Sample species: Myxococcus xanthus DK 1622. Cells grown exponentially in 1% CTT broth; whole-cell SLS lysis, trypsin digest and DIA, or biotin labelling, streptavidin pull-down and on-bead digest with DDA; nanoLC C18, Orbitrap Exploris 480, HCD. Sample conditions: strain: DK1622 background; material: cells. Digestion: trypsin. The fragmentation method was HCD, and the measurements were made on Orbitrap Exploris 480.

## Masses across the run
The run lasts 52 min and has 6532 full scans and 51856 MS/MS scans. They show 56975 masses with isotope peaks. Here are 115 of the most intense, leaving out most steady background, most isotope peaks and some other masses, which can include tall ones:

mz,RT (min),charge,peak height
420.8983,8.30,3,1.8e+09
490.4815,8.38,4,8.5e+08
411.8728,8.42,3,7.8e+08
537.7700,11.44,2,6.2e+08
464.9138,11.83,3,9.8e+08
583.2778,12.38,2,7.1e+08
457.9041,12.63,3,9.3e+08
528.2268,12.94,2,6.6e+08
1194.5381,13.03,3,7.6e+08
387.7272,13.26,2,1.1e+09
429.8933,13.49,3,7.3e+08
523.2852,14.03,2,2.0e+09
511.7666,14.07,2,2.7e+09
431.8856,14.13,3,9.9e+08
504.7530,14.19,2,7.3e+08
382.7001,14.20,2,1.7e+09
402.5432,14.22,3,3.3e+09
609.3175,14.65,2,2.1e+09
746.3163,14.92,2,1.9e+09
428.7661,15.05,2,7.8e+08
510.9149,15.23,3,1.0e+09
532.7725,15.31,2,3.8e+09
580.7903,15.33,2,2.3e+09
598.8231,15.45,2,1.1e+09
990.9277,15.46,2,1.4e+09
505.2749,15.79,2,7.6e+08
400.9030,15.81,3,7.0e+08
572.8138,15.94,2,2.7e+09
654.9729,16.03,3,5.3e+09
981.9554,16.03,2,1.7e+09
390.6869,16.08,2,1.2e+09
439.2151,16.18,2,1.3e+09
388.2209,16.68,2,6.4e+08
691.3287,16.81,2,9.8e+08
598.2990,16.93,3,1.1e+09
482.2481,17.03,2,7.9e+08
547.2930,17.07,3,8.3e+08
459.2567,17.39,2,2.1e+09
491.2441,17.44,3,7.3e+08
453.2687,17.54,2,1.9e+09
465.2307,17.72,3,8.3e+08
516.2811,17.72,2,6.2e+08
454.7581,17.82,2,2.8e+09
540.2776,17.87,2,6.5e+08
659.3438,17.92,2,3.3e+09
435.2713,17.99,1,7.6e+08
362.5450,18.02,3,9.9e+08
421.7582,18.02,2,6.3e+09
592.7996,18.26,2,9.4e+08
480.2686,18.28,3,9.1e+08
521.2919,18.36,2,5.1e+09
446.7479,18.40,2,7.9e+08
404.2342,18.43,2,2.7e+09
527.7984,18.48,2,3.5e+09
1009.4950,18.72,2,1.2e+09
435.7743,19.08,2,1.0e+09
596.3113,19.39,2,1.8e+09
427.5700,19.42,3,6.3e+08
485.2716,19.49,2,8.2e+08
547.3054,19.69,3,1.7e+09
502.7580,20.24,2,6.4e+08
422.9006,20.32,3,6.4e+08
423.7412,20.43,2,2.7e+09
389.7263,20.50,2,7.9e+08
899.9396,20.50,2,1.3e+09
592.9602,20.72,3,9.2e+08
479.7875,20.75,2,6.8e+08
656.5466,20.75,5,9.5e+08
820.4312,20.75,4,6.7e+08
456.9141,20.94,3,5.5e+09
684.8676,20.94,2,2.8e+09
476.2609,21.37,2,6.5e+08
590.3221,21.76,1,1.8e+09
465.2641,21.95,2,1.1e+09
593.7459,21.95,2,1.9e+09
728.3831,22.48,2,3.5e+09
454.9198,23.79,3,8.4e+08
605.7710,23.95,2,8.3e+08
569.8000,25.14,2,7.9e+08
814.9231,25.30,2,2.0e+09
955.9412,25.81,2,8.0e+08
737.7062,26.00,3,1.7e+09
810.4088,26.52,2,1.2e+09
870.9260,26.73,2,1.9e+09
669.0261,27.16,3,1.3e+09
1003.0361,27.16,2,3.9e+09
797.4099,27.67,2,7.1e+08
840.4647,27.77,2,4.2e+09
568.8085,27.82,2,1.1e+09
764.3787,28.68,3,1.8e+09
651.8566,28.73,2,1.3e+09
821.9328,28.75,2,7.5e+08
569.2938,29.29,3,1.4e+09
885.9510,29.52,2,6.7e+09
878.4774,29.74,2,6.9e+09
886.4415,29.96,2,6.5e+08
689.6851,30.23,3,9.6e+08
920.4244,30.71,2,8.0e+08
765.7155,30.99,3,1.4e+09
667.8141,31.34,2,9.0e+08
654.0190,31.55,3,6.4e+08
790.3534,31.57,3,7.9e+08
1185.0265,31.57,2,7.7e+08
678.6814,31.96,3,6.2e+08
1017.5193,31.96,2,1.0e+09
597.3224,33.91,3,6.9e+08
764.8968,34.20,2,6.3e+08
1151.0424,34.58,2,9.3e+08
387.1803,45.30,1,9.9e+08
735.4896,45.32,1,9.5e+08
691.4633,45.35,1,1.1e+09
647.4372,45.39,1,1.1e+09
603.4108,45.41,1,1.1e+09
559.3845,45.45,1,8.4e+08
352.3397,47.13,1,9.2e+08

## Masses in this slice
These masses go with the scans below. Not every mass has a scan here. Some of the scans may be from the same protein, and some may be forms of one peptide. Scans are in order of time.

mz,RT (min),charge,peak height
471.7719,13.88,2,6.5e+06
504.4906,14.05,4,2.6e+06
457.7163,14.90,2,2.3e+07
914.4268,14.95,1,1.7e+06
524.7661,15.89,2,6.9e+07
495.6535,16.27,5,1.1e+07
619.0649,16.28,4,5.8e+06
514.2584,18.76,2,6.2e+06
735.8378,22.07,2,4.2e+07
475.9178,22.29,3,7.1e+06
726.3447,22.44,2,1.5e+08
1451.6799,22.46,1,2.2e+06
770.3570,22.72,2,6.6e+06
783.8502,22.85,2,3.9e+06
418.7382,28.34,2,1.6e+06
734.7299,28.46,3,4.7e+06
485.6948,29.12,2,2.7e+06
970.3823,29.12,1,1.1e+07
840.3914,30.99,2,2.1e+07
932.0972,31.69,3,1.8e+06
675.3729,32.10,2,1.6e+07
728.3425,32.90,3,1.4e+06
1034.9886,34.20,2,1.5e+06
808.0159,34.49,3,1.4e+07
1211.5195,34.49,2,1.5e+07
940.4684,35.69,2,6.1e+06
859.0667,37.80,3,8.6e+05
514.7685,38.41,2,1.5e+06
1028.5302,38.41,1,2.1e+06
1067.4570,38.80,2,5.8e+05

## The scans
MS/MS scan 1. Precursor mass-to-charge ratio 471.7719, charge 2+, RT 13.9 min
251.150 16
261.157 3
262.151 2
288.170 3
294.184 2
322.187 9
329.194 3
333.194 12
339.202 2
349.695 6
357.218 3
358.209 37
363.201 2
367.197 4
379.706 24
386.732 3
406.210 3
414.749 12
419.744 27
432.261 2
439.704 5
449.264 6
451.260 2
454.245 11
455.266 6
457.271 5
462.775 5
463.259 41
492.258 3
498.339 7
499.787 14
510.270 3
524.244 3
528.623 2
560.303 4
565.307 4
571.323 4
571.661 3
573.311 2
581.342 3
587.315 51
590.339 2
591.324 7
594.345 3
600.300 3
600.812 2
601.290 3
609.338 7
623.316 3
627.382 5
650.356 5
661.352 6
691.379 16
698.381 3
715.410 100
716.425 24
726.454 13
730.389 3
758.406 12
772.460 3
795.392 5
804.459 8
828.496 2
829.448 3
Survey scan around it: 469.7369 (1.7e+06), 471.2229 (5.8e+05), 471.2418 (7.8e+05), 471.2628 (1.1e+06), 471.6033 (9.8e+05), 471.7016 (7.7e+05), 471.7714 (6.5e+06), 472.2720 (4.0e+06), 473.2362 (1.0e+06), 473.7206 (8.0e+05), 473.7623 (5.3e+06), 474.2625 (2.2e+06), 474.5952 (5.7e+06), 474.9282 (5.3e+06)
Proposed peptide: NIKDPLSR (high, 90%)
Source protein: Citrate synthase (gltA, Q1D6L0)
Ions assigned: [(262.151, "y2"), (339.202, "b3-NH3"), (349.695, "y6-NH3 2+"), (358.209, "y6 2+"), (414.749, "y7 2+"), (455.266, "y4-NH3"), (463.259, "precursor-NH3 2+"), (587.315, "y5"), (698.381, "y6-NH3"), (715.410, "y6"), (828.496, "y7")]

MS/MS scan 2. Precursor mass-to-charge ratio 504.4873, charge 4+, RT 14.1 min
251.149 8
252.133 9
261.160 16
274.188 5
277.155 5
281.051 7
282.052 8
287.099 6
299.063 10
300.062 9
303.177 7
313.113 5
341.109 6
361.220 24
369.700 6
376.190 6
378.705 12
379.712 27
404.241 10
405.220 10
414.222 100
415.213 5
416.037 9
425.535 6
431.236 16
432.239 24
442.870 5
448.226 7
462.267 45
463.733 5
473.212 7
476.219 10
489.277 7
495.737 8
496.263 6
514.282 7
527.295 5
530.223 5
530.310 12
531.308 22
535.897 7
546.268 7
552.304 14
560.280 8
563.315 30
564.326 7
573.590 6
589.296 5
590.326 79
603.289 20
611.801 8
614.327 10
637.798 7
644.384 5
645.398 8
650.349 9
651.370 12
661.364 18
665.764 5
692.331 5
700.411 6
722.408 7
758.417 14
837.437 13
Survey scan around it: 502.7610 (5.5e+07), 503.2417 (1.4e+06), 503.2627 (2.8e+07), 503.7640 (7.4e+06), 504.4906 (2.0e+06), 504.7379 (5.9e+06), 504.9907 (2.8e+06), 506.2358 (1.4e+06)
Proposed peptide: FILHADHEQNC[Carbamidomethyl]STTSVR (high, 90%)
Source protein: Citrate synthase (gltA, Q1D6L0)
Ions assigned: [(261.160, "b2"), (274.188, "y2"), (361.220, "y3"), (462.267, "y4"), (546.268, "b9 2+"), (563.315, "y5"), (564.326, "b5-H2O"), (603.289, "b10 2+"), (650.349, "y6")]

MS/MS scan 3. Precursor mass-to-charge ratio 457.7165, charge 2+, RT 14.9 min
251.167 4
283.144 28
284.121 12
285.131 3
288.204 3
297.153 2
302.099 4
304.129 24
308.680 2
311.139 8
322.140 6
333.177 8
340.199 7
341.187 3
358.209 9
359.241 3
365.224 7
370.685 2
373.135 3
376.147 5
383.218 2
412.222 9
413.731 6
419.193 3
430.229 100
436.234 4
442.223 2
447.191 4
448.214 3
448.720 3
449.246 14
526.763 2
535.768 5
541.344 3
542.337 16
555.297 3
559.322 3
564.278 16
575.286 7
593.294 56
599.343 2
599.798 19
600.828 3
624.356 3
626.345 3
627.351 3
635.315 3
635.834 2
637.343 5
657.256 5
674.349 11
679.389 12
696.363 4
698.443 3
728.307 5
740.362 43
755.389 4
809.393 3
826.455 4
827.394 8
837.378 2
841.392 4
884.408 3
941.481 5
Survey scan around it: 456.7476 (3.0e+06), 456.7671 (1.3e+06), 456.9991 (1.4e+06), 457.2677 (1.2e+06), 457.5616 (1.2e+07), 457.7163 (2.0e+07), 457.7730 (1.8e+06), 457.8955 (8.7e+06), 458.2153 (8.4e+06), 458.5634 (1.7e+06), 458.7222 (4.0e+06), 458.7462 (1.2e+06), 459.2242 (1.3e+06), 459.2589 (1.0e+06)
Proposed peptide: SSFYPDAK (very high, 99%)
Source protein: Citrate synthase (gltA, Q1D6L0)
Ions assigned: [(283.144, "int FY-CO"), (297.153, "y5 2+"), (304.129, "b3-H2O"), (311.139, "int FY"), (322.140, "b3"), (333.177, "y3"), (370.685, "y6 2+"), (412.222, "y4-H2O"), (430.229, "y4"), (447.191, "int YPDA"), (575.286, "y5-H2O"), (593.294, "y5"), (740.362, "y6"), (827.394, "y7")]

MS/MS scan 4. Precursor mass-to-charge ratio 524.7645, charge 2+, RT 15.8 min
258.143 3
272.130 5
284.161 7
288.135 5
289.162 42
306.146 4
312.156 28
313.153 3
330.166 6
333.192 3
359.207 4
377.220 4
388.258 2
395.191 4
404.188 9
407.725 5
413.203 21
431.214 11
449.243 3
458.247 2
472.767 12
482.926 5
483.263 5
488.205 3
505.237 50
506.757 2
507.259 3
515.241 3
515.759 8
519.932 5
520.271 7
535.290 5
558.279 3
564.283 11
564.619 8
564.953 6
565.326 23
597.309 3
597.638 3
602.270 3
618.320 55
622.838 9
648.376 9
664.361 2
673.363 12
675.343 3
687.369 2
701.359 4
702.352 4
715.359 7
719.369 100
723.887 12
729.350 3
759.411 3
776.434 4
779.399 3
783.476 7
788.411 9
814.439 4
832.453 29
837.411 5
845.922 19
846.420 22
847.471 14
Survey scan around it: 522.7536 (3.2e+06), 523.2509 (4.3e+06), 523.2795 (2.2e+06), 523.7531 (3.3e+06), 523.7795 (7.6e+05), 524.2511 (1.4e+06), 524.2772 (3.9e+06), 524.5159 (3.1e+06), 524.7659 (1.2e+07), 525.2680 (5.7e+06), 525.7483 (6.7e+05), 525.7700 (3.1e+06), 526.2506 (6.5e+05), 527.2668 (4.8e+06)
Proposed peptide: DTLTITDNR (very high, 99%)
Source protein: Citrate synthase (gltA, Q1D6L0)
Ions assigned: [(289.162, "y2"), (312.156, "b3-H2O"), (330.166, "b3"), (404.188, "y3"), (407.725, "y7-H2O 2+"), (413.203, "b4-H2O"), (431.214, "b4"), (458.247, "y8-H2O 2+"), (488.205, "y4-NH3"), (505.237, "y4"), (515.759, "precursor-H2O 2+"), (618.320, "y5"), (701.359, "y6-H2O"), (719.369, "y6"), (814.439, "y7-H2O"), (832.453, "y7")]
Likely co-fragmented peptide: AEAQLM[Oxidation]LQK, charge 2, m/z 524.28; its peaks: y3 388.258, y4 535.290, y5 648.376, y6 776.434, y7 847.471

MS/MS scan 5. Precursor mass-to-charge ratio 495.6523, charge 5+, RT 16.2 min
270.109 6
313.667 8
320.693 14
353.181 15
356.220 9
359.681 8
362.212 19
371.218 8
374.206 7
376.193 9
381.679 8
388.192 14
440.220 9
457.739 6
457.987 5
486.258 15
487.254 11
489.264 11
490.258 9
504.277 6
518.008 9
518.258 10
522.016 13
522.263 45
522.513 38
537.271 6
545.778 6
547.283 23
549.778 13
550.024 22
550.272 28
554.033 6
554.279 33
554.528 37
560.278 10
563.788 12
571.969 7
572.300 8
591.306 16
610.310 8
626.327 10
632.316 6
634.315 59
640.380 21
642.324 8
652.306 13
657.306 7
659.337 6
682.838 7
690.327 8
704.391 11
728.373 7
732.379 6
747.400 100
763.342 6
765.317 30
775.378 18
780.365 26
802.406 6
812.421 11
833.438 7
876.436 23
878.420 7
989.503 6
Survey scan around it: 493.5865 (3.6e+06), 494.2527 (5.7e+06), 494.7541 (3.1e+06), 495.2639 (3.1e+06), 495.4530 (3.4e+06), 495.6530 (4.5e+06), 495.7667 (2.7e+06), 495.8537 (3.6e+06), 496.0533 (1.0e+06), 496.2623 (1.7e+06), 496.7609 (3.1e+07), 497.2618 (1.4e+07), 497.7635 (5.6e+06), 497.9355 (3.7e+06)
Proposed peptide: ELEQFNHLVTHHTYVHENVK (low, 55%); ELQQFNHLVTHHTYVHENVK as its M+1 isotope (very low, 35%)
Source protein: Citrate synthase (gltA, Q1D6L0) (or a close relative), if the peptide is right
Ions assigned, taking the likeliest candidate: [(313.667, "y5 2+"), (376.193, "y9 3+"), (486.258, "y8-H2O 2+"), (489.264, "y4"), (563.788, "y9 2+"), (571.969, "y14 3+"), (572.300, "y14 3+ isotope"), (626.327, "y5"), (632.316, "y10 2+"), (682.838, "y11 2+"), (732.379, "y12 2+"), (989.503, "y8")]

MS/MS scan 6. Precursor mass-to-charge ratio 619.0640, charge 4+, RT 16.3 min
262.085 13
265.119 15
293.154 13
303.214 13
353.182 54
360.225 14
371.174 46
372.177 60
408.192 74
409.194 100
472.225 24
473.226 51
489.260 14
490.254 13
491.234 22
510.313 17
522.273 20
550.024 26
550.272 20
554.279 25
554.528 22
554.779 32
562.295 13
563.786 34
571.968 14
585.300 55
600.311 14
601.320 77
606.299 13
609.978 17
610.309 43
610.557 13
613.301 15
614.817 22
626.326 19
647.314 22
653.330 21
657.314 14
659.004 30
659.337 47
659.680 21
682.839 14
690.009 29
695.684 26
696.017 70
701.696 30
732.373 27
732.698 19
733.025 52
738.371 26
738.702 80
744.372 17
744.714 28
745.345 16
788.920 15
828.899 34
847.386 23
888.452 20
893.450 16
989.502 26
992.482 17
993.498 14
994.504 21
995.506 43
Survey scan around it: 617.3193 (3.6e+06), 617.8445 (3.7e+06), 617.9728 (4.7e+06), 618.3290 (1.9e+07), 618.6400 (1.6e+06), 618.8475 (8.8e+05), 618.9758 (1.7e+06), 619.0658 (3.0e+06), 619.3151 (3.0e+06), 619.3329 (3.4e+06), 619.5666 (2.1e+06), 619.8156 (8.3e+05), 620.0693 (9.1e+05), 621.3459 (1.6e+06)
Proposed peptide: ELQQFNHLVTHHTYVHENVK (very high, 99%)
Source protein: Citrate synthase (gltA, Q1D6L0)
Ions assigned: [(353.182, "b3-H2O"), (360.225, "y3"), (489.260, "y4"), (554.779, "y9-H2O 2+"), (563.786, "y9 2+"), (571.968, "y14 3+"), (609.978, "y15 3+"), (614.817, "precursor-NH3 4+"), (626.326, "y5"), (659.004, "y16 3+"), (659.337, "y16 3+ isotope"), (682.839, "y11 2+"), (701.696, "y17 3+"), (732.373, "y12 2+"), (744.372, "y18 3+"), (788.920, "y13 2+"), (888.452, "y7"), (989.502, "y8"), (992.482, "b8-H2O"), (993.498, "b8-NH3")]

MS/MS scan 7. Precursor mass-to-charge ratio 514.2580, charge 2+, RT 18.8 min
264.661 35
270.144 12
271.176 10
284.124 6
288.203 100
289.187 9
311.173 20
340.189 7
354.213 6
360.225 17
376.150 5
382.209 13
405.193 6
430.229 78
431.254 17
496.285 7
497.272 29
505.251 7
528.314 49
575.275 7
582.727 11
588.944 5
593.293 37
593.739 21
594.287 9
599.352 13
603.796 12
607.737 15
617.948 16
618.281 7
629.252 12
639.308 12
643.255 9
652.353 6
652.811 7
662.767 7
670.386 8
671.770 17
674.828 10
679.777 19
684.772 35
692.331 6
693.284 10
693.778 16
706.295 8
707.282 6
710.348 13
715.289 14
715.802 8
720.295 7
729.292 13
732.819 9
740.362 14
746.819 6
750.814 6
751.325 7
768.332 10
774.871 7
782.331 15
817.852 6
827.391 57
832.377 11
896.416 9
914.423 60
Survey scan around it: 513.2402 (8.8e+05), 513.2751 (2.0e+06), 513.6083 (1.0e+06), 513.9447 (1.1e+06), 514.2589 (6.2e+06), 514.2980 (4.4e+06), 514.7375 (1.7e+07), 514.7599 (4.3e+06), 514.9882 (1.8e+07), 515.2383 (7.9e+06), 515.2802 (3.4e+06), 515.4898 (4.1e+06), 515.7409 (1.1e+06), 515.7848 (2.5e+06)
Compared with scan 3, the neutral mass is about 113.08 Da heavier. The peaks in common include that scan's y4, y5, y6 and y7.
Proposed peptide: LSSFYPDAK (very high, 99%)
Source protein: Citrate synthase (gltA, Q1D6L0)
Ions assigned: [(270.144, "b3-H2O"), (284.124, "int PDA"), (376.150, "int YPD"), (405.193, "y7-H2O 2+"), (430.229, "y4"), (505.251, "precursor-H2O 2+"), (575.275, "y5-H2O"), (593.293, "y5"), (740.362, "y6"), (827.391, "y7"), (896.416, "y8-H2O"), (914.423, "y8")]

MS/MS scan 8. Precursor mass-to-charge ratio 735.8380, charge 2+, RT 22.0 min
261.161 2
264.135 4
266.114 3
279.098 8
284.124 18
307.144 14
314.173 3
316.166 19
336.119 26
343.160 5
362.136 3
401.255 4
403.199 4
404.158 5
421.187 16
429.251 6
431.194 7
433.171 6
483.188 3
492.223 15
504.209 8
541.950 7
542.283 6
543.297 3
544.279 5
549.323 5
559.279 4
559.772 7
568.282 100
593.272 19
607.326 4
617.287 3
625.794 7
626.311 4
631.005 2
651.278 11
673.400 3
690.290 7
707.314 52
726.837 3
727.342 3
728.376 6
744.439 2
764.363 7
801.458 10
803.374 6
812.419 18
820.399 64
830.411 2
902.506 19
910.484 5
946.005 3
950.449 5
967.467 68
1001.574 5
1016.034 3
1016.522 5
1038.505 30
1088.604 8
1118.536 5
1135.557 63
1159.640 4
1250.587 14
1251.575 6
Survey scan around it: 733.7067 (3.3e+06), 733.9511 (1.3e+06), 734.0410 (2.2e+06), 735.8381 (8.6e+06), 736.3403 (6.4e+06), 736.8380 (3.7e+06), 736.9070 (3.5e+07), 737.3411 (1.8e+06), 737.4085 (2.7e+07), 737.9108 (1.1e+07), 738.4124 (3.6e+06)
Proposed peptide: GYDPAFLNTANC[Carbamidomethyl]K (very high, 99%)
Source protein: Citrate synthase (gltA, Q1D6L0)
Ions assigned: [(261.161, "int FL"), (279.098, "int YD"), (284.124, "int DPA"), (307.144, "y2"), (316.166, "int PAF"), (336.119, "b3"), (404.158, "y3-NH3"), (421.187, "y3"), (429.251, "int PAFL"), (431.194, "int DPAF"), (433.171, "b4"), (492.223, "y4"), (504.209, "b5"), (543.297, "int PAFLN"), (559.279, "y10-H2O 2+"), (559.772, "y10-NH3 2+"), (568.282, "y10 2+"), (593.272, "y5"), (617.287, "y11-NH3 2+"), (625.794, "y11 2+"), (651.278, "b6"), (690.290, "y6-NH3"), (707.314, "y6"), (726.837, "precursor-H2O 2+"), (727.342, "precursor-H2O 2+ isotope"), (764.363, "b7"), (803.374, "y7-NH3"), (820.399, "y7"), (950.449, "y8-NH3"), (967.467, "y8"), (1038.505, "y9"), (1118.536, "y10-NH3"), (1135.557, "y10"), (1250.587, "y11")]

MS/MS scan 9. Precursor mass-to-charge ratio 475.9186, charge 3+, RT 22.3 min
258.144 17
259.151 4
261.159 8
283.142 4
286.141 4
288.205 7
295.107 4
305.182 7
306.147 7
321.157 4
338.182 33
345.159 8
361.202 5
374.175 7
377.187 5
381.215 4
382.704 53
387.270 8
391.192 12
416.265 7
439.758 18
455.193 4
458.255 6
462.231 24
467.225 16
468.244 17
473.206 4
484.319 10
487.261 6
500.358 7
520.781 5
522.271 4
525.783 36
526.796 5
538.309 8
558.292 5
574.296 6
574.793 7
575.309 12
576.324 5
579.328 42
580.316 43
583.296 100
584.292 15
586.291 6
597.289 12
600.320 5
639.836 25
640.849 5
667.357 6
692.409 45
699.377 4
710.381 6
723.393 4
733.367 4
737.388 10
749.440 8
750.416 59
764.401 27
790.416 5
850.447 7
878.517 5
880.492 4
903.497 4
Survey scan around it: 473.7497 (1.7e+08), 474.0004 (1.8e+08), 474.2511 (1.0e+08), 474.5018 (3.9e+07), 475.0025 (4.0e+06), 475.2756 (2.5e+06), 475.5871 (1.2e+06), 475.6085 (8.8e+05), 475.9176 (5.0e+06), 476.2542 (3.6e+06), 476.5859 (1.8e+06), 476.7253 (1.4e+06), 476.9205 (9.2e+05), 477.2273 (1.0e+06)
Proposed peptide: FIDGDKGILEYR (very high, 99%)
Source protein: Citrate synthase (gltA, Q1D6L0)
Ions assigned: [(261.159, "b2"), (286.141, "int IDG"), (321.157, "y2-NH3"), (338.182, "y2"), (439.758, "y7 2+"), (467.225, "y3"), (525.783, "y9 2+"), (574.296, "y10-H2O 2+"), (574.793, "y10-H2O 2+ isotope"), (583.296, "y10 2+"), (639.836, "y11 2+"), (750.416, "y6"), (878.517, "y7")]

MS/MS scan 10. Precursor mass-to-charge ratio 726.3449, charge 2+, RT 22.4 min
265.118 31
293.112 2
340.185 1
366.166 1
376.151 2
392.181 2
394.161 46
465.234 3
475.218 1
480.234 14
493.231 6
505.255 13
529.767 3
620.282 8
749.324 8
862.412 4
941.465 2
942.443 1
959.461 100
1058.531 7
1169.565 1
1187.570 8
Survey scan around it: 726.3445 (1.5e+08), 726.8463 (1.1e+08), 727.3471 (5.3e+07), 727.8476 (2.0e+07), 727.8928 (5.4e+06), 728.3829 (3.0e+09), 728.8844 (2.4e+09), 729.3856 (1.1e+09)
Proposed peptide: TYEVPIEN[Deamidated]GC[Carbamidomethyl]IR (very high, 99%)
Source protein: Citrate synthase (gltA, Q1D6L0)
Ions assigned: [(265.118, "b2"), (293.112, "int YE"), (340.185, "int PIE"), (366.166, "a3"), (376.151, "b3-H2O"), (392.181, "int YEV"), (394.161, "b3"), (465.234, "a4"), (475.218, "b4-H2O"), (480.234, "y8 2+"), (493.231, "b4"), (505.255, "y4"), (529.767, "y9 2+"), (620.282, "y5"), (749.324, "y6"), (862.412, "y7"), (942.443, "y8-NH3"), (959.461, "y8"), (1058.531, "y9"), (1169.565, "y10-H2O"), (1187.570, "y10")]

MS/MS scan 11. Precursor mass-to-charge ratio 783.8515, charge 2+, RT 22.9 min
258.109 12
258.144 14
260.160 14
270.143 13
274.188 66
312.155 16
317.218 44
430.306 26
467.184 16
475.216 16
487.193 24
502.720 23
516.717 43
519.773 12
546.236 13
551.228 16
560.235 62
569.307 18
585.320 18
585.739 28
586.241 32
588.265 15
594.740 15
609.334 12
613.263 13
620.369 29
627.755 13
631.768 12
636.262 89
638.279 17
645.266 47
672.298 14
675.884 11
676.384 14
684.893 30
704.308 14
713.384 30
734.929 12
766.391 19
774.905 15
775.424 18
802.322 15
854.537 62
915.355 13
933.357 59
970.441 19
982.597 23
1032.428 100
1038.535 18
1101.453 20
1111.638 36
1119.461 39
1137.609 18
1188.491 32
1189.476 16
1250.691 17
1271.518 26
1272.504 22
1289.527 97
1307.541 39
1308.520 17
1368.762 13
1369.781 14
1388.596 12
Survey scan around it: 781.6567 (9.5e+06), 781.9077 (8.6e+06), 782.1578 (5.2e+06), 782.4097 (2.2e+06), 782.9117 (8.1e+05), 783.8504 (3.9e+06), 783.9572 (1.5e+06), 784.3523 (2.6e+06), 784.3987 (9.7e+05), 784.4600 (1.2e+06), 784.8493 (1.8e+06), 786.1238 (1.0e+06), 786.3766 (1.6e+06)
Proposed peptide: YDAHPMSMVSSTVAA (moderate, 80%)
Source protein: Citrate synthase (gltA, Q1D6L0), if the peptide is right
Ions assigned: [(260.160, "y3"), (467.184, "b8 2+"), (487.193, "b4"), (516.717, "b9 2+"), (551.228, "b10-H2O 2+"), (560.235, "b10 2+"), (594.740, "b11-H2O 2+"), (645.266, "b12-H2O 2+"), (802.322, "b7"), (915.355, "b8-H2O"), (933.357, "b8"), (1032.428, "b9"), (1101.453, "b10-H2O"), (1119.461, "b10"), (1188.491, "b11-H2O"), (1289.527, "b12-H2O"), (1307.541, "b12"), (1388.596, "b13-H2O")]

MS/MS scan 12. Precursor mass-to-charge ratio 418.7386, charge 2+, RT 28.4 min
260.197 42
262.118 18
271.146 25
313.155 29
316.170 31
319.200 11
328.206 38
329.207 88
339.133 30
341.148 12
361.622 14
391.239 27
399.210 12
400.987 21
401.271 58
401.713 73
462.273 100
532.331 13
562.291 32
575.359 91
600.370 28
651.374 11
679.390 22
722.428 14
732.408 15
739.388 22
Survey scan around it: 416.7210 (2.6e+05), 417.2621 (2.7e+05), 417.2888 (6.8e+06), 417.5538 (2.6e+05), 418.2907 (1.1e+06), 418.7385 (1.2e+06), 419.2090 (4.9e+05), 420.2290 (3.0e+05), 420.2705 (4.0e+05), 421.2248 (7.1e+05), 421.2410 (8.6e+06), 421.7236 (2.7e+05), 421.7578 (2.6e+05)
Proposed peptide: NFLAMIK (very high, 99%)
Source protein: Citrate synthase (gltA, Q1D6L0)
Ions assigned: [(260.197, "y2"), (262.118, "b2"), (316.170, "int LAM"), (391.239, "y3"), (462.273, "y4"), (575.359, "y5"), (722.428, "y6")]

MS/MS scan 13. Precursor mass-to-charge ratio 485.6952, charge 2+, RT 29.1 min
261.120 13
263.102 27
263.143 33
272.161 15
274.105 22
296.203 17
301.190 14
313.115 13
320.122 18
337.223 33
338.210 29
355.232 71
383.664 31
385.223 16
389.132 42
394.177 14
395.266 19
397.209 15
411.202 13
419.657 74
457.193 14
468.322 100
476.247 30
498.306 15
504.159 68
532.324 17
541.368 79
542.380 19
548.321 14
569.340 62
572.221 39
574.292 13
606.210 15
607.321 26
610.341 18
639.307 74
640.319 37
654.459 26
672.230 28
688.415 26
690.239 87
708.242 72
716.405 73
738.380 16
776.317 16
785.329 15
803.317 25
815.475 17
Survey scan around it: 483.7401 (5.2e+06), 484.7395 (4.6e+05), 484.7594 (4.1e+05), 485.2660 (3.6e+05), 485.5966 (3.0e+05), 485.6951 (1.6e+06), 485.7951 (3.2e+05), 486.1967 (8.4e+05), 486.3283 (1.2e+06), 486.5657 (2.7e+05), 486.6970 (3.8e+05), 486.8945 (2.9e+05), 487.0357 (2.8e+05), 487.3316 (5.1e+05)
Proposed peptide: TGDDDFGLM (very high, 98%)
Source protein: Citrate synthase (gltA, Q1D6L0)
Ions assigned: [(263.143, "y2"), (274.105, "b3"), (389.132, "b4"), (504.159, "b5"), (690.239, "b7-H2O"), (803.317, "b8-H2O")]

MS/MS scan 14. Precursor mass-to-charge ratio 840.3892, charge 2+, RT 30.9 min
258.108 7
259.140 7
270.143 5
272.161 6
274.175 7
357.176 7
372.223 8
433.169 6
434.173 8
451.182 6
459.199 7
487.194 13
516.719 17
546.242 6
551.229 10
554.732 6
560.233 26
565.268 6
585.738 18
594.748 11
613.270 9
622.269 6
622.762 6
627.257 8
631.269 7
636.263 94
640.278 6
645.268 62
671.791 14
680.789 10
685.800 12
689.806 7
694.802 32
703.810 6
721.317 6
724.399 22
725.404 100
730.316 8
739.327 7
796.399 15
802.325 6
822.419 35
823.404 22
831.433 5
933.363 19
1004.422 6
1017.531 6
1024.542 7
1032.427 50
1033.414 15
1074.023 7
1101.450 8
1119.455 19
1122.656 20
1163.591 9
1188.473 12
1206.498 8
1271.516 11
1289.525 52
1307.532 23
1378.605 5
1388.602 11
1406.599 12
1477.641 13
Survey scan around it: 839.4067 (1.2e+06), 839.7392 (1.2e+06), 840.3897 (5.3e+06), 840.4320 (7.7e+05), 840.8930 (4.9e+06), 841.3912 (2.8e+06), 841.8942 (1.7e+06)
Proposed peptide: YDAHPMSMVSSTVAAL (very high, 99%)
Source protein: Citrate synthase (gltA, Q1D6L0)
Ions assigned: [(272.161, "int TVA"), (274.175, "y3"), (459.199, "a4"), (487.194, "b4"), (516.719, "b9 2+"), (546.242, "int PMSMV"), (551.229, "b10-H2O 2+"), (560.233, "b10 2+"), (594.748, "b11-H2O 2+"), (645.268, "b12-H2O 2+"), (694.802, "b13-H2O 2+"), (703.810, "b13 2+"), (730.316, "b14-H2O 2+"), (739.327, "b14 2+"), (802.325, "b7"), (933.363, "b8"), (1032.427, "b9"), (1101.450, "b10-H2O"), (1119.455, "b10"), (1188.473, "b11-H2O"), (1206.498, "b11"), (1289.525, "b12-H2O"), (1307.532, "b12"), (1378.605, "a13"), (1388.602, "b13-H2O"), (1406.599, "b13"), (1477.641, "b14")]

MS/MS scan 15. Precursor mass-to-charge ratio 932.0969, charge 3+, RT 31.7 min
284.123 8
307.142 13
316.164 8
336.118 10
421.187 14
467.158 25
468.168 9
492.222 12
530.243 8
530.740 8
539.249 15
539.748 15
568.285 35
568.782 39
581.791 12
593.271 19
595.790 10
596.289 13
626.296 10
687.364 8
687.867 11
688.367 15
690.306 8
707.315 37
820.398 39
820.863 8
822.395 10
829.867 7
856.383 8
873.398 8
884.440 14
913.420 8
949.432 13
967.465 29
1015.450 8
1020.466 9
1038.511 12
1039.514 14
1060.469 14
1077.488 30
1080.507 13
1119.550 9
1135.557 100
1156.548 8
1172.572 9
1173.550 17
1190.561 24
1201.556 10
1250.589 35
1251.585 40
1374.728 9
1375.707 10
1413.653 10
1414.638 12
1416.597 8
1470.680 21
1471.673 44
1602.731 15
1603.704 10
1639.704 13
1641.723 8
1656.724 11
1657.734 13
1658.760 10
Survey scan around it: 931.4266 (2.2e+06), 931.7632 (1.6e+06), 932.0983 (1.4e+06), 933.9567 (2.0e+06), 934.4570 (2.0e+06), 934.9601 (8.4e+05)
Proposed peptide: QIKTGDDDFGLMGYDPAFLNTANC[Carbamidomethyl]K as its M+3 isotope (very high, 99%)
Source protein: Citrate synthase (gltA, Q1D6L0)
Ions assigned: [(284.123, "int DPA"), (307.142, "y2"), (316.164, "int PAF"), (336.118, "int GYD"), (421.187, "y3"), (467.158, "int MGYD"), (492.222, "y4"), (530.243, "b10-H2O 2+"), (530.740, "b10-NH3 2+"), (539.249, "b10 2+"), (539.748, "b10 2+ isotope"), (568.285, "y10 2+"), (568.782, "y10 2+ isotope"), (593.271, "y5"), (595.790, "b11 2+"), (596.289, "b11 2+ isotope"), (707.315, "y6"), (820.398, "y7"), (856.383, "b8-NH3"), (873.398, "b8"), (967.465, "y8"), (1020.466, "b9"), (1038.511, "y9"), (1039.514, "y9 isotope"), (1060.469, "b10-NH3"), (1077.488, "b10"), (1135.557, "y10"), (1172.572, "b11-H2O"), (1173.550, "b11-NH3"), (1190.561, "b11"), (1250.589, "y11"), (1251.585, "y11 isotope"), (1413.653, "y12"), (1470.680, "y13"), (1471.673, "y13 isotope"), (1639.704, "b15-NH3"), (1656.724, "b15"), (1657.734, "b15 isotope")]

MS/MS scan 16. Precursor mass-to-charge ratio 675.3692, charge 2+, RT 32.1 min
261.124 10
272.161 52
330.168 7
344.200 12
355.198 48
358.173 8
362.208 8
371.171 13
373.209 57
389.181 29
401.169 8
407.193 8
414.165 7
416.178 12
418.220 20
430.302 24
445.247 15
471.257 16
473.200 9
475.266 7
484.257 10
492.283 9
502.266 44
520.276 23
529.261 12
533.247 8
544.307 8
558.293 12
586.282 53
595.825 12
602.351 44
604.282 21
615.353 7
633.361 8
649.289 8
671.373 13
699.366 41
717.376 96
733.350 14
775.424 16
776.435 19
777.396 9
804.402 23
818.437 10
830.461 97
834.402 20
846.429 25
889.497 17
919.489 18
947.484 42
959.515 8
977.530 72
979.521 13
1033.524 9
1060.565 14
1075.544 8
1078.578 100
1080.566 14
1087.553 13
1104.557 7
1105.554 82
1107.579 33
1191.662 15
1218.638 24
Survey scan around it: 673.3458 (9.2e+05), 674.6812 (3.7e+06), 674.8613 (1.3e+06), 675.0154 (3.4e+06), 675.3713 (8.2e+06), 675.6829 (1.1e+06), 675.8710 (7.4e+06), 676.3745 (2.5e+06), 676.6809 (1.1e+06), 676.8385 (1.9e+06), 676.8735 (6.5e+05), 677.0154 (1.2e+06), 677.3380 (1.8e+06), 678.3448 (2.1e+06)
Proposed peptide: SAITFIDGDKGIL (very high, 99%)
Source protein: Citrate synthase (gltA, Q1D6L0)
Ions assigned: [(272.161, "b3"), (355.198, "b4-H2O"), (358.173, "int GDKG"), (362.208, "int ITF"), (373.209, "b4"), (401.169, "int IDGD"), (416.178, "int DGDK"), (430.302, "y4"), (492.283, "a5"), (502.266, "b5-H2O"), (520.276, "b5"), (602.351, "y6"), (615.353, "b6-H2O"), (633.361, "b6"), (699.366, "y7-H2O"), (717.376, "y7"), (830.461, "y8"), (959.515, "y9-H2O"), (977.530, "y9"), (1060.565, "y10-H2O"), (1078.578, "y10"), (1105.554, "b11"), (1191.662, "y11"), (1218.638, "b12")]

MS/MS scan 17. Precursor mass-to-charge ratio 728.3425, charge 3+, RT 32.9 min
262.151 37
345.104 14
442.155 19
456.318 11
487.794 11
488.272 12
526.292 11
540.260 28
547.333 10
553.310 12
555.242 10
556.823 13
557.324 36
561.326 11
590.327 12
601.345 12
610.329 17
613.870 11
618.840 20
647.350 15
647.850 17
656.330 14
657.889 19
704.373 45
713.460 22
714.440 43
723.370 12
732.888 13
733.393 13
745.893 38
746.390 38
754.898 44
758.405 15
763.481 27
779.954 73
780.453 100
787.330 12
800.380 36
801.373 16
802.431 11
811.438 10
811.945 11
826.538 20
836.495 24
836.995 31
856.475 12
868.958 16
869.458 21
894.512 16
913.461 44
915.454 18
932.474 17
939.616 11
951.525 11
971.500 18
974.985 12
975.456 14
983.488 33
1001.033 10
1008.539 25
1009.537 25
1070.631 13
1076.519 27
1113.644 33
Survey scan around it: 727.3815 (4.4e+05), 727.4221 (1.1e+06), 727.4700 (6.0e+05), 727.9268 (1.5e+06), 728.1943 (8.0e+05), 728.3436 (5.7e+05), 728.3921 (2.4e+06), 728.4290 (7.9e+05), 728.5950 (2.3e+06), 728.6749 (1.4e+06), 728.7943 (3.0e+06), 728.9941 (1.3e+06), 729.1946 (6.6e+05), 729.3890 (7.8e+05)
Proposed peptide: HTMGLPYIYPDNDLSYVAN (low, 60%)
Source protein: Citrate synthase (gltA, Q1D6L0), if the peptide is right
Ions assigned: [(540.260, "b5"), (800.380, "b7"), (913.461, "b8"), (1076.519, "b9")]

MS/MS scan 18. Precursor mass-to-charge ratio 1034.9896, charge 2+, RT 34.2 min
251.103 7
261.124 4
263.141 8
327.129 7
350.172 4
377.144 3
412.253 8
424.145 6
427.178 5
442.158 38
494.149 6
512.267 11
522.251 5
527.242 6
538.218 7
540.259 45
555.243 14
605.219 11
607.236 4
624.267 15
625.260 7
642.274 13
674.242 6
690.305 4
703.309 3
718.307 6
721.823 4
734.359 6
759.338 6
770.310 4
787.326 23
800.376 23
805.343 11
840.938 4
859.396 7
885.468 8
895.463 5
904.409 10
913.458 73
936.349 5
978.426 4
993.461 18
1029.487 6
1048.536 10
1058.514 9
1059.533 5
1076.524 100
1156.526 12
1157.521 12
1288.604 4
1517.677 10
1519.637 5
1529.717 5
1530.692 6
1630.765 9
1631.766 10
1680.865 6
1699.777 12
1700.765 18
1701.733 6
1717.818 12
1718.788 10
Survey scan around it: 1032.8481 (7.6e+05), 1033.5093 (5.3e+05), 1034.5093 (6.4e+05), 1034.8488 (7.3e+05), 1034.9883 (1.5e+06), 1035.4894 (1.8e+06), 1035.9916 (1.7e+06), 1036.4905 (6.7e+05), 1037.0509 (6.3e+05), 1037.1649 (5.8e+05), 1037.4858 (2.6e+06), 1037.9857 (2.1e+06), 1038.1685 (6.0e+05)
Proposed peptide: HTMGLPYIYPDNDLSYVA (very high, 99%)
Source protein: Citrate synthase (gltA, Q1D6L0)
Ions assigned: [(251.103, "int SY"), (261.124, "int PY"), (263.141, "int YV"), (327.129, "int PDN"), (350.172, "int SYV"), (427.178, "b4"), (442.158, "int PDND"), (512.267, "a5"), (522.251, "b5-H2O"), (540.259, "b5"), (555.243, "int PDNDL"), (642.274, "int PDNDLS"), (759.338, "b13 2+"), (800.376, "b7"), (859.396, "b15 2+"), (885.468, "a8"), (895.463, "b8-H2O"), (913.458, "b8"), (993.461, "y9"), (1048.536, "a9"), (1058.514, "b9-H2O"), (1076.524, "b9"), (1156.526, "y10"), (1157.521, "y10 isotope"), (1288.604, "b11"), (1517.677, "b13"), (1529.717, "y13"), (1630.765, "b14"), (1631.766, "b14 isotope"), (1699.777, "b15-H2O"), (1700.765, "b15-NH3"), (1717.818, "b15")]

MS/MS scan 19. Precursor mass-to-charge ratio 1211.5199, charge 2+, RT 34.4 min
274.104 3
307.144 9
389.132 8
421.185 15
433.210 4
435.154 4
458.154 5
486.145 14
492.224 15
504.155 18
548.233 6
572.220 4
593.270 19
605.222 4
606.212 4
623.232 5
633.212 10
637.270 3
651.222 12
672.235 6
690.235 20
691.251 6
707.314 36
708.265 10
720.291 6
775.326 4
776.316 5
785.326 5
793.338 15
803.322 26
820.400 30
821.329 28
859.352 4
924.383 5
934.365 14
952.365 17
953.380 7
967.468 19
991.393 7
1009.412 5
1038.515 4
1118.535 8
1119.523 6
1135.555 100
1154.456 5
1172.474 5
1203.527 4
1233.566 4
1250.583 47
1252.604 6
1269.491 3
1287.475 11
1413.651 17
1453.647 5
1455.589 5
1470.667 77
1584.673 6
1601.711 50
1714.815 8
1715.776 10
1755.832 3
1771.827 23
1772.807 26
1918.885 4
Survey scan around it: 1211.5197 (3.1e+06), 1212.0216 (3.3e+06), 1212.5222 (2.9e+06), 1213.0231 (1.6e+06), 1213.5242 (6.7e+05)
Relative to scan 8, the neutral mass is about 951.36 Da heavier. Shared peaks include scan 8's y4, y5, y6, y7, y8, y9, y10 and y11. Moved by the same mass: that scan's b3 to 1287.475 (b12 here), b5 to 1455.589 (b14 here).
Proposed peptide: TGDDDFGLMGYDPAFLNTANC[Carbamidomethyl]K (very high, 99%)
Source protein: Citrate synthase (gltA, Q1D6L0)
Ions assigned: [(274.104, "b3"), (307.144, "y2"), (389.132, "b4"), (421.185, "y3"), (433.210, "int DFGL"), (435.154, "int DDFG"), (486.145, "b5-H2O"), (492.224, "y4"), (504.155, "b5"), (593.270, "y5"), (623.232, "a6"), (633.212, "b6-H2O"), (651.222, "b6"), (690.235, "b7-H2O"), (707.314, "y6"), (793.338, "a8"), (803.322, "b8-H2O"), (820.400, "y7"), (821.329, "b8"), (924.383, "a9"), (934.365, "b9-H2O"), (952.365, "b9"), (967.468, "y8"), (991.393, "b10-H2O"), (1009.412, "b10"), (1038.515, "y9"), (1118.535, "y10-NH3"), (1135.555, "y10"), (1154.456, "b11-H2O"), (1172.474, "b11"), (1233.566, "y11-NH3"), (1250.583, "y11"), (1269.491, "b12-H2O"), (1287.475, "b12"), (1413.651, "y12"), (1453.647, "y13-NH3"), (1455.589, "b14"), (1470.667, "y13"), (1584.673, "y14-NH3"), (1601.711, "y14"), (1714.815, "y15"), (1771.827, "y16"), (1918.885, "y17")]

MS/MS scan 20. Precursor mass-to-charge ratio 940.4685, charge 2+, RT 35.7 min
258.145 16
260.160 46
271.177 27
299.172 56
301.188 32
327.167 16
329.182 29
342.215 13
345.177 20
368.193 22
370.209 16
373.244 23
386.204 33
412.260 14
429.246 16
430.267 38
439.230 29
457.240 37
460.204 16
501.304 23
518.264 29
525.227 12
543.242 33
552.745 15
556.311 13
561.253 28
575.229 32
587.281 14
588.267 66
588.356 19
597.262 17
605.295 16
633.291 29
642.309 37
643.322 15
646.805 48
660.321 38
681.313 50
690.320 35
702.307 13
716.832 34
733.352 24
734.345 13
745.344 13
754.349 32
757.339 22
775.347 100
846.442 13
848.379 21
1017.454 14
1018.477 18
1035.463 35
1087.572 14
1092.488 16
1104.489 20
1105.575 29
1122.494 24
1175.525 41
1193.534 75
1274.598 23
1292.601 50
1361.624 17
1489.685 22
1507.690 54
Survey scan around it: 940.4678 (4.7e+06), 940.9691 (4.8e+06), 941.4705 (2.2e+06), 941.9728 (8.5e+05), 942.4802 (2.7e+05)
Proposed peptide: TVGSSEVDPYSAVSAGIGAL (very high, 99%)
Source protein: Citrate synthase (gltA, Q1D6L0)
Ions assigned: [(258.145, "b3"), (260.160, "y3"), (299.172, "int AGIG"), (327.167, "b4-H2O"), (329.182, "int AVSA"), (345.177, "b4"), (373.244, "y4"), (430.267, "y5"), (501.304, "y6"), (518.264, "int PYSAV"), (543.242, "b6-H2O"), (561.253, "b6"), (605.295, "int PYSAVS"), (642.309, "b7-H2O"), (660.321, "b7"), (757.339, "b8-H2O"), (775.347, "b8"), (1017.454, "b10-H2O"), (1035.463, "b10"), (1087.572, "y12-H2O"), (1104.489, "b11-H2O"), (1122.494, "b11"), (1175.525, "b12-H2O"), (1193.534, "b12"), (1274.598, "b13-H2O"), (1292.601, "b13"), (1361.624, "b14-H2O"), (1489.685, "b16-H2O"), (1507.690, "b16")]

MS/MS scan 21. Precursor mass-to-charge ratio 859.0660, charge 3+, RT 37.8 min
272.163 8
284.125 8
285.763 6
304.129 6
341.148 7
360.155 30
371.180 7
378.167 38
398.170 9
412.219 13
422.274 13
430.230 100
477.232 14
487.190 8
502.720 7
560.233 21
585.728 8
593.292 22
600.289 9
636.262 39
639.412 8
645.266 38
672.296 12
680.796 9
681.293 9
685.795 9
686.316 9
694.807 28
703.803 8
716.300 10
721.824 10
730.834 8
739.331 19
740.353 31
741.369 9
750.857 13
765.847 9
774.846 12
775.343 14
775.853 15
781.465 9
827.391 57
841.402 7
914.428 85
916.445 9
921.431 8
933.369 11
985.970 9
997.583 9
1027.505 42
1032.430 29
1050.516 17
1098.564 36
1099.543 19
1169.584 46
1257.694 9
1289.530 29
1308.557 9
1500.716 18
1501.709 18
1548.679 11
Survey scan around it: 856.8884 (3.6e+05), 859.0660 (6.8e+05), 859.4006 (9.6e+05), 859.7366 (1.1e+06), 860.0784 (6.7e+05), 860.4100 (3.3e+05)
Compared with scan 14, this peptide measures about 895.41 Da heavier. Recurring here: scan 14's b4, b8, b9, b10 2+, b13 2+ and b14 2+. Moved by the same mass: that scan's y3 to 1169.584 (y11 here).
Proposed peptide: YDAHPMSMVSSTVAALSSFYPDAK (very high, 99%)
Source protein: Citrate synthase (gltA, Q1D6L0)
Ions assigned: [(284.125, "int PDA"), (398.170, "int SFY"), (412.219, "y4-H2O"), (430.230, "y4"), (487.190, "b4"), (560.233, "b10 2+"), (593.292, "y5"), (645.266, "b12-H2O 2+"), (694.807, "b13-H2O 2+"), (703.803, "b13 2+"), (739.331, "b14 2+"), (740.353, "y6"), (765.847, "b15-H2O 2+"), (774.846, "b15 2+"), (775.343, "b15 2+ isotope"), (827.391, "y7"), (914.428, "y8"), (933.369, "b8"), (1027.505, "y9"), (1032.430, "b9"), (1098.564, "y10"), (1169.584, "y11"), (1289.530, "b12-H2O"), (1548.679, "b15")]

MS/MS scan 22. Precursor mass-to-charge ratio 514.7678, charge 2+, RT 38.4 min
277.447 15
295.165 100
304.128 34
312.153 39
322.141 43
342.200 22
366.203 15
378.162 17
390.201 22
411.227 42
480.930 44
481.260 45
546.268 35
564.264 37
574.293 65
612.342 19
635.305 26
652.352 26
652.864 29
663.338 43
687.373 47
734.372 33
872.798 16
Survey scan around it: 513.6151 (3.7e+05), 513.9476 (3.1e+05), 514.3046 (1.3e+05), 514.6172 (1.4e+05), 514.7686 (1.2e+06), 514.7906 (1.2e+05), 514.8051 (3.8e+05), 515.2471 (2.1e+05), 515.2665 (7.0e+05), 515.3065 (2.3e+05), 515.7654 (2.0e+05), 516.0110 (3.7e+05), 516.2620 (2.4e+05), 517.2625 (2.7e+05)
Proposed peptide: SSFLEVAYL (very high, 99%)
Source protein: Citrate synthase (gltA, Q1D6L0)
Ions assigned: [(295.165, "y2"), (304.128, "b3-H2O"), (322.141, "b3"), (342.200, "int LEV"), (366.203, "y3"), (390.201, "int FLE"), (564.264, "b5"), (663.338, "b6"), (734.372, "b7")]

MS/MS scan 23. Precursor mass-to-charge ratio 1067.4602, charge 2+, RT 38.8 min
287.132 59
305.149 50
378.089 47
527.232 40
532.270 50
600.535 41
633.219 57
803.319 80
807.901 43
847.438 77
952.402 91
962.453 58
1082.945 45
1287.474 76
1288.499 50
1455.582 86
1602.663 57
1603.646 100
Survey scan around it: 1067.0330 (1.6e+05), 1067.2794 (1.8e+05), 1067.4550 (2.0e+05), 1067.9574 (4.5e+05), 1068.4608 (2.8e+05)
Compared with scan 19, this peptide measures about 288.12 Da lighter. Recurring here: scan 19's b12 and b14. Moved by the same mass: scan 19's y5 to 305.149 (y3 here), y7 to 532.270 (y5 here), y10 to 847.438 (y8 here), y11 to 962.453 (y9 here).
Proposed peptide: TGDDDFGLMGYDPAFLNTAN (moderate, 80%)
Source protein: Citrate synthase (gltA, Q1D6L0), if the peptide is right
Ions assigned: [(287.132, "y3-H2O"), (305.149, "y3"), (532.270, "y5"), (633.219, "b6-H2O"), (803.319, "b8-H2O"), (847.438, "y8"), (962.453, "y9"), (1287.474, "b12"), (1455.582, "b14"), (1602.663, "b15")]

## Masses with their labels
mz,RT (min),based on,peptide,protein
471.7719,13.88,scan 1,NIKDPLSR,gltA
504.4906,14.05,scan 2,FILHADHEQNC[Carbamidomethyl]STTSVR,gltA
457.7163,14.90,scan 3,SSFYPDAK,gltA
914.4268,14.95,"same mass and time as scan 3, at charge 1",SSFYPDAK,gltA
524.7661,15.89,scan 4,DTLTITDNR,gltA
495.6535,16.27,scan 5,ELEQFNHLVTHHTYVHENVK (uncertain),"gltA (or a close relative), if the peptide is right"
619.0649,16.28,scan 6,ELQQFNHLVTHHTYVHENVK,gltA
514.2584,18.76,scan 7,LSSFYPDAK,gltA
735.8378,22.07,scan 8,GYDPAFLNTANC[Carbamidomethyl]K,gltA
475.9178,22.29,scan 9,FIDGDKGILEYR,gltA
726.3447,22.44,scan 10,TYEVPIEN[Deamidated]GC[Carbamidomethyl]IR,gltA
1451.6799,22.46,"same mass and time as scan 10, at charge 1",TYEVPIEN[Deamidated]GC[Carbamidomethyl]IR,gltA
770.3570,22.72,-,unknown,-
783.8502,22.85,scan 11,YDAHPMSMVSSTVAA (uncertain),"gltA, if the peptide is right"
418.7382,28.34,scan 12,NFLAMIK,gltA
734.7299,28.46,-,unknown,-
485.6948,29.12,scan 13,TGDDDFGLM,gltA
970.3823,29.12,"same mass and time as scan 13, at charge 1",TGDDDFGLM,gltA
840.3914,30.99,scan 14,YDAHPMSMVSSTVAAL,gltA
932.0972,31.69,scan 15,QIKTGDDDFGLMGYDPAFLNTANC[Carbamidomethyl]K as its M+3 isotope,gltA
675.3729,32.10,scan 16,SAITFIDGDKGIL,gltA
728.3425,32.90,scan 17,HTMGLPYIYPDNDLSYVAN (uncertain),"gltA, if the peptide is right"
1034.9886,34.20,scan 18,HTMGLPYIYPDNDLSYVA,gltA
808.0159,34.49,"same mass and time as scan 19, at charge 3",TGDDDFGLMGYDPAFLNTANC[Carbamidomethyl]K,gltA
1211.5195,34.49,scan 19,TGDDDFGLMGYDPAFLNTANC[Carbamidomethyl]K,gltA
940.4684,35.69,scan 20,TVGSSEVDPYSAVSAGIGAL,gltA
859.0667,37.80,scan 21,YDAHPMSMVSSTVAALSSFYPDAK,gltA
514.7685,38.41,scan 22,SSFLEVAYL,gltA
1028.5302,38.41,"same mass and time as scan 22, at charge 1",SSFLEVAYL,gltA
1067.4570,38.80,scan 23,TGDDDFGLMGYDPAFLNTAN (uncertain),"gltA, if the peptide is right"

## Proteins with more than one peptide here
- Scans 1, 2, 3, 4, 6, 7, 8, 9, 10, 12, 13, 14, 15, 16, 18, 19, 20, 21 and 22: 19 peptides of Citrate synthase (gltA, Q1D6L0). These scans cover residues 4-12, 16-27, 33-73, 84-92, 103-122, 130-161, 182-206 and 227-263 of its 433 residues. Scans 5, 11, 17 and 23 may belong here too.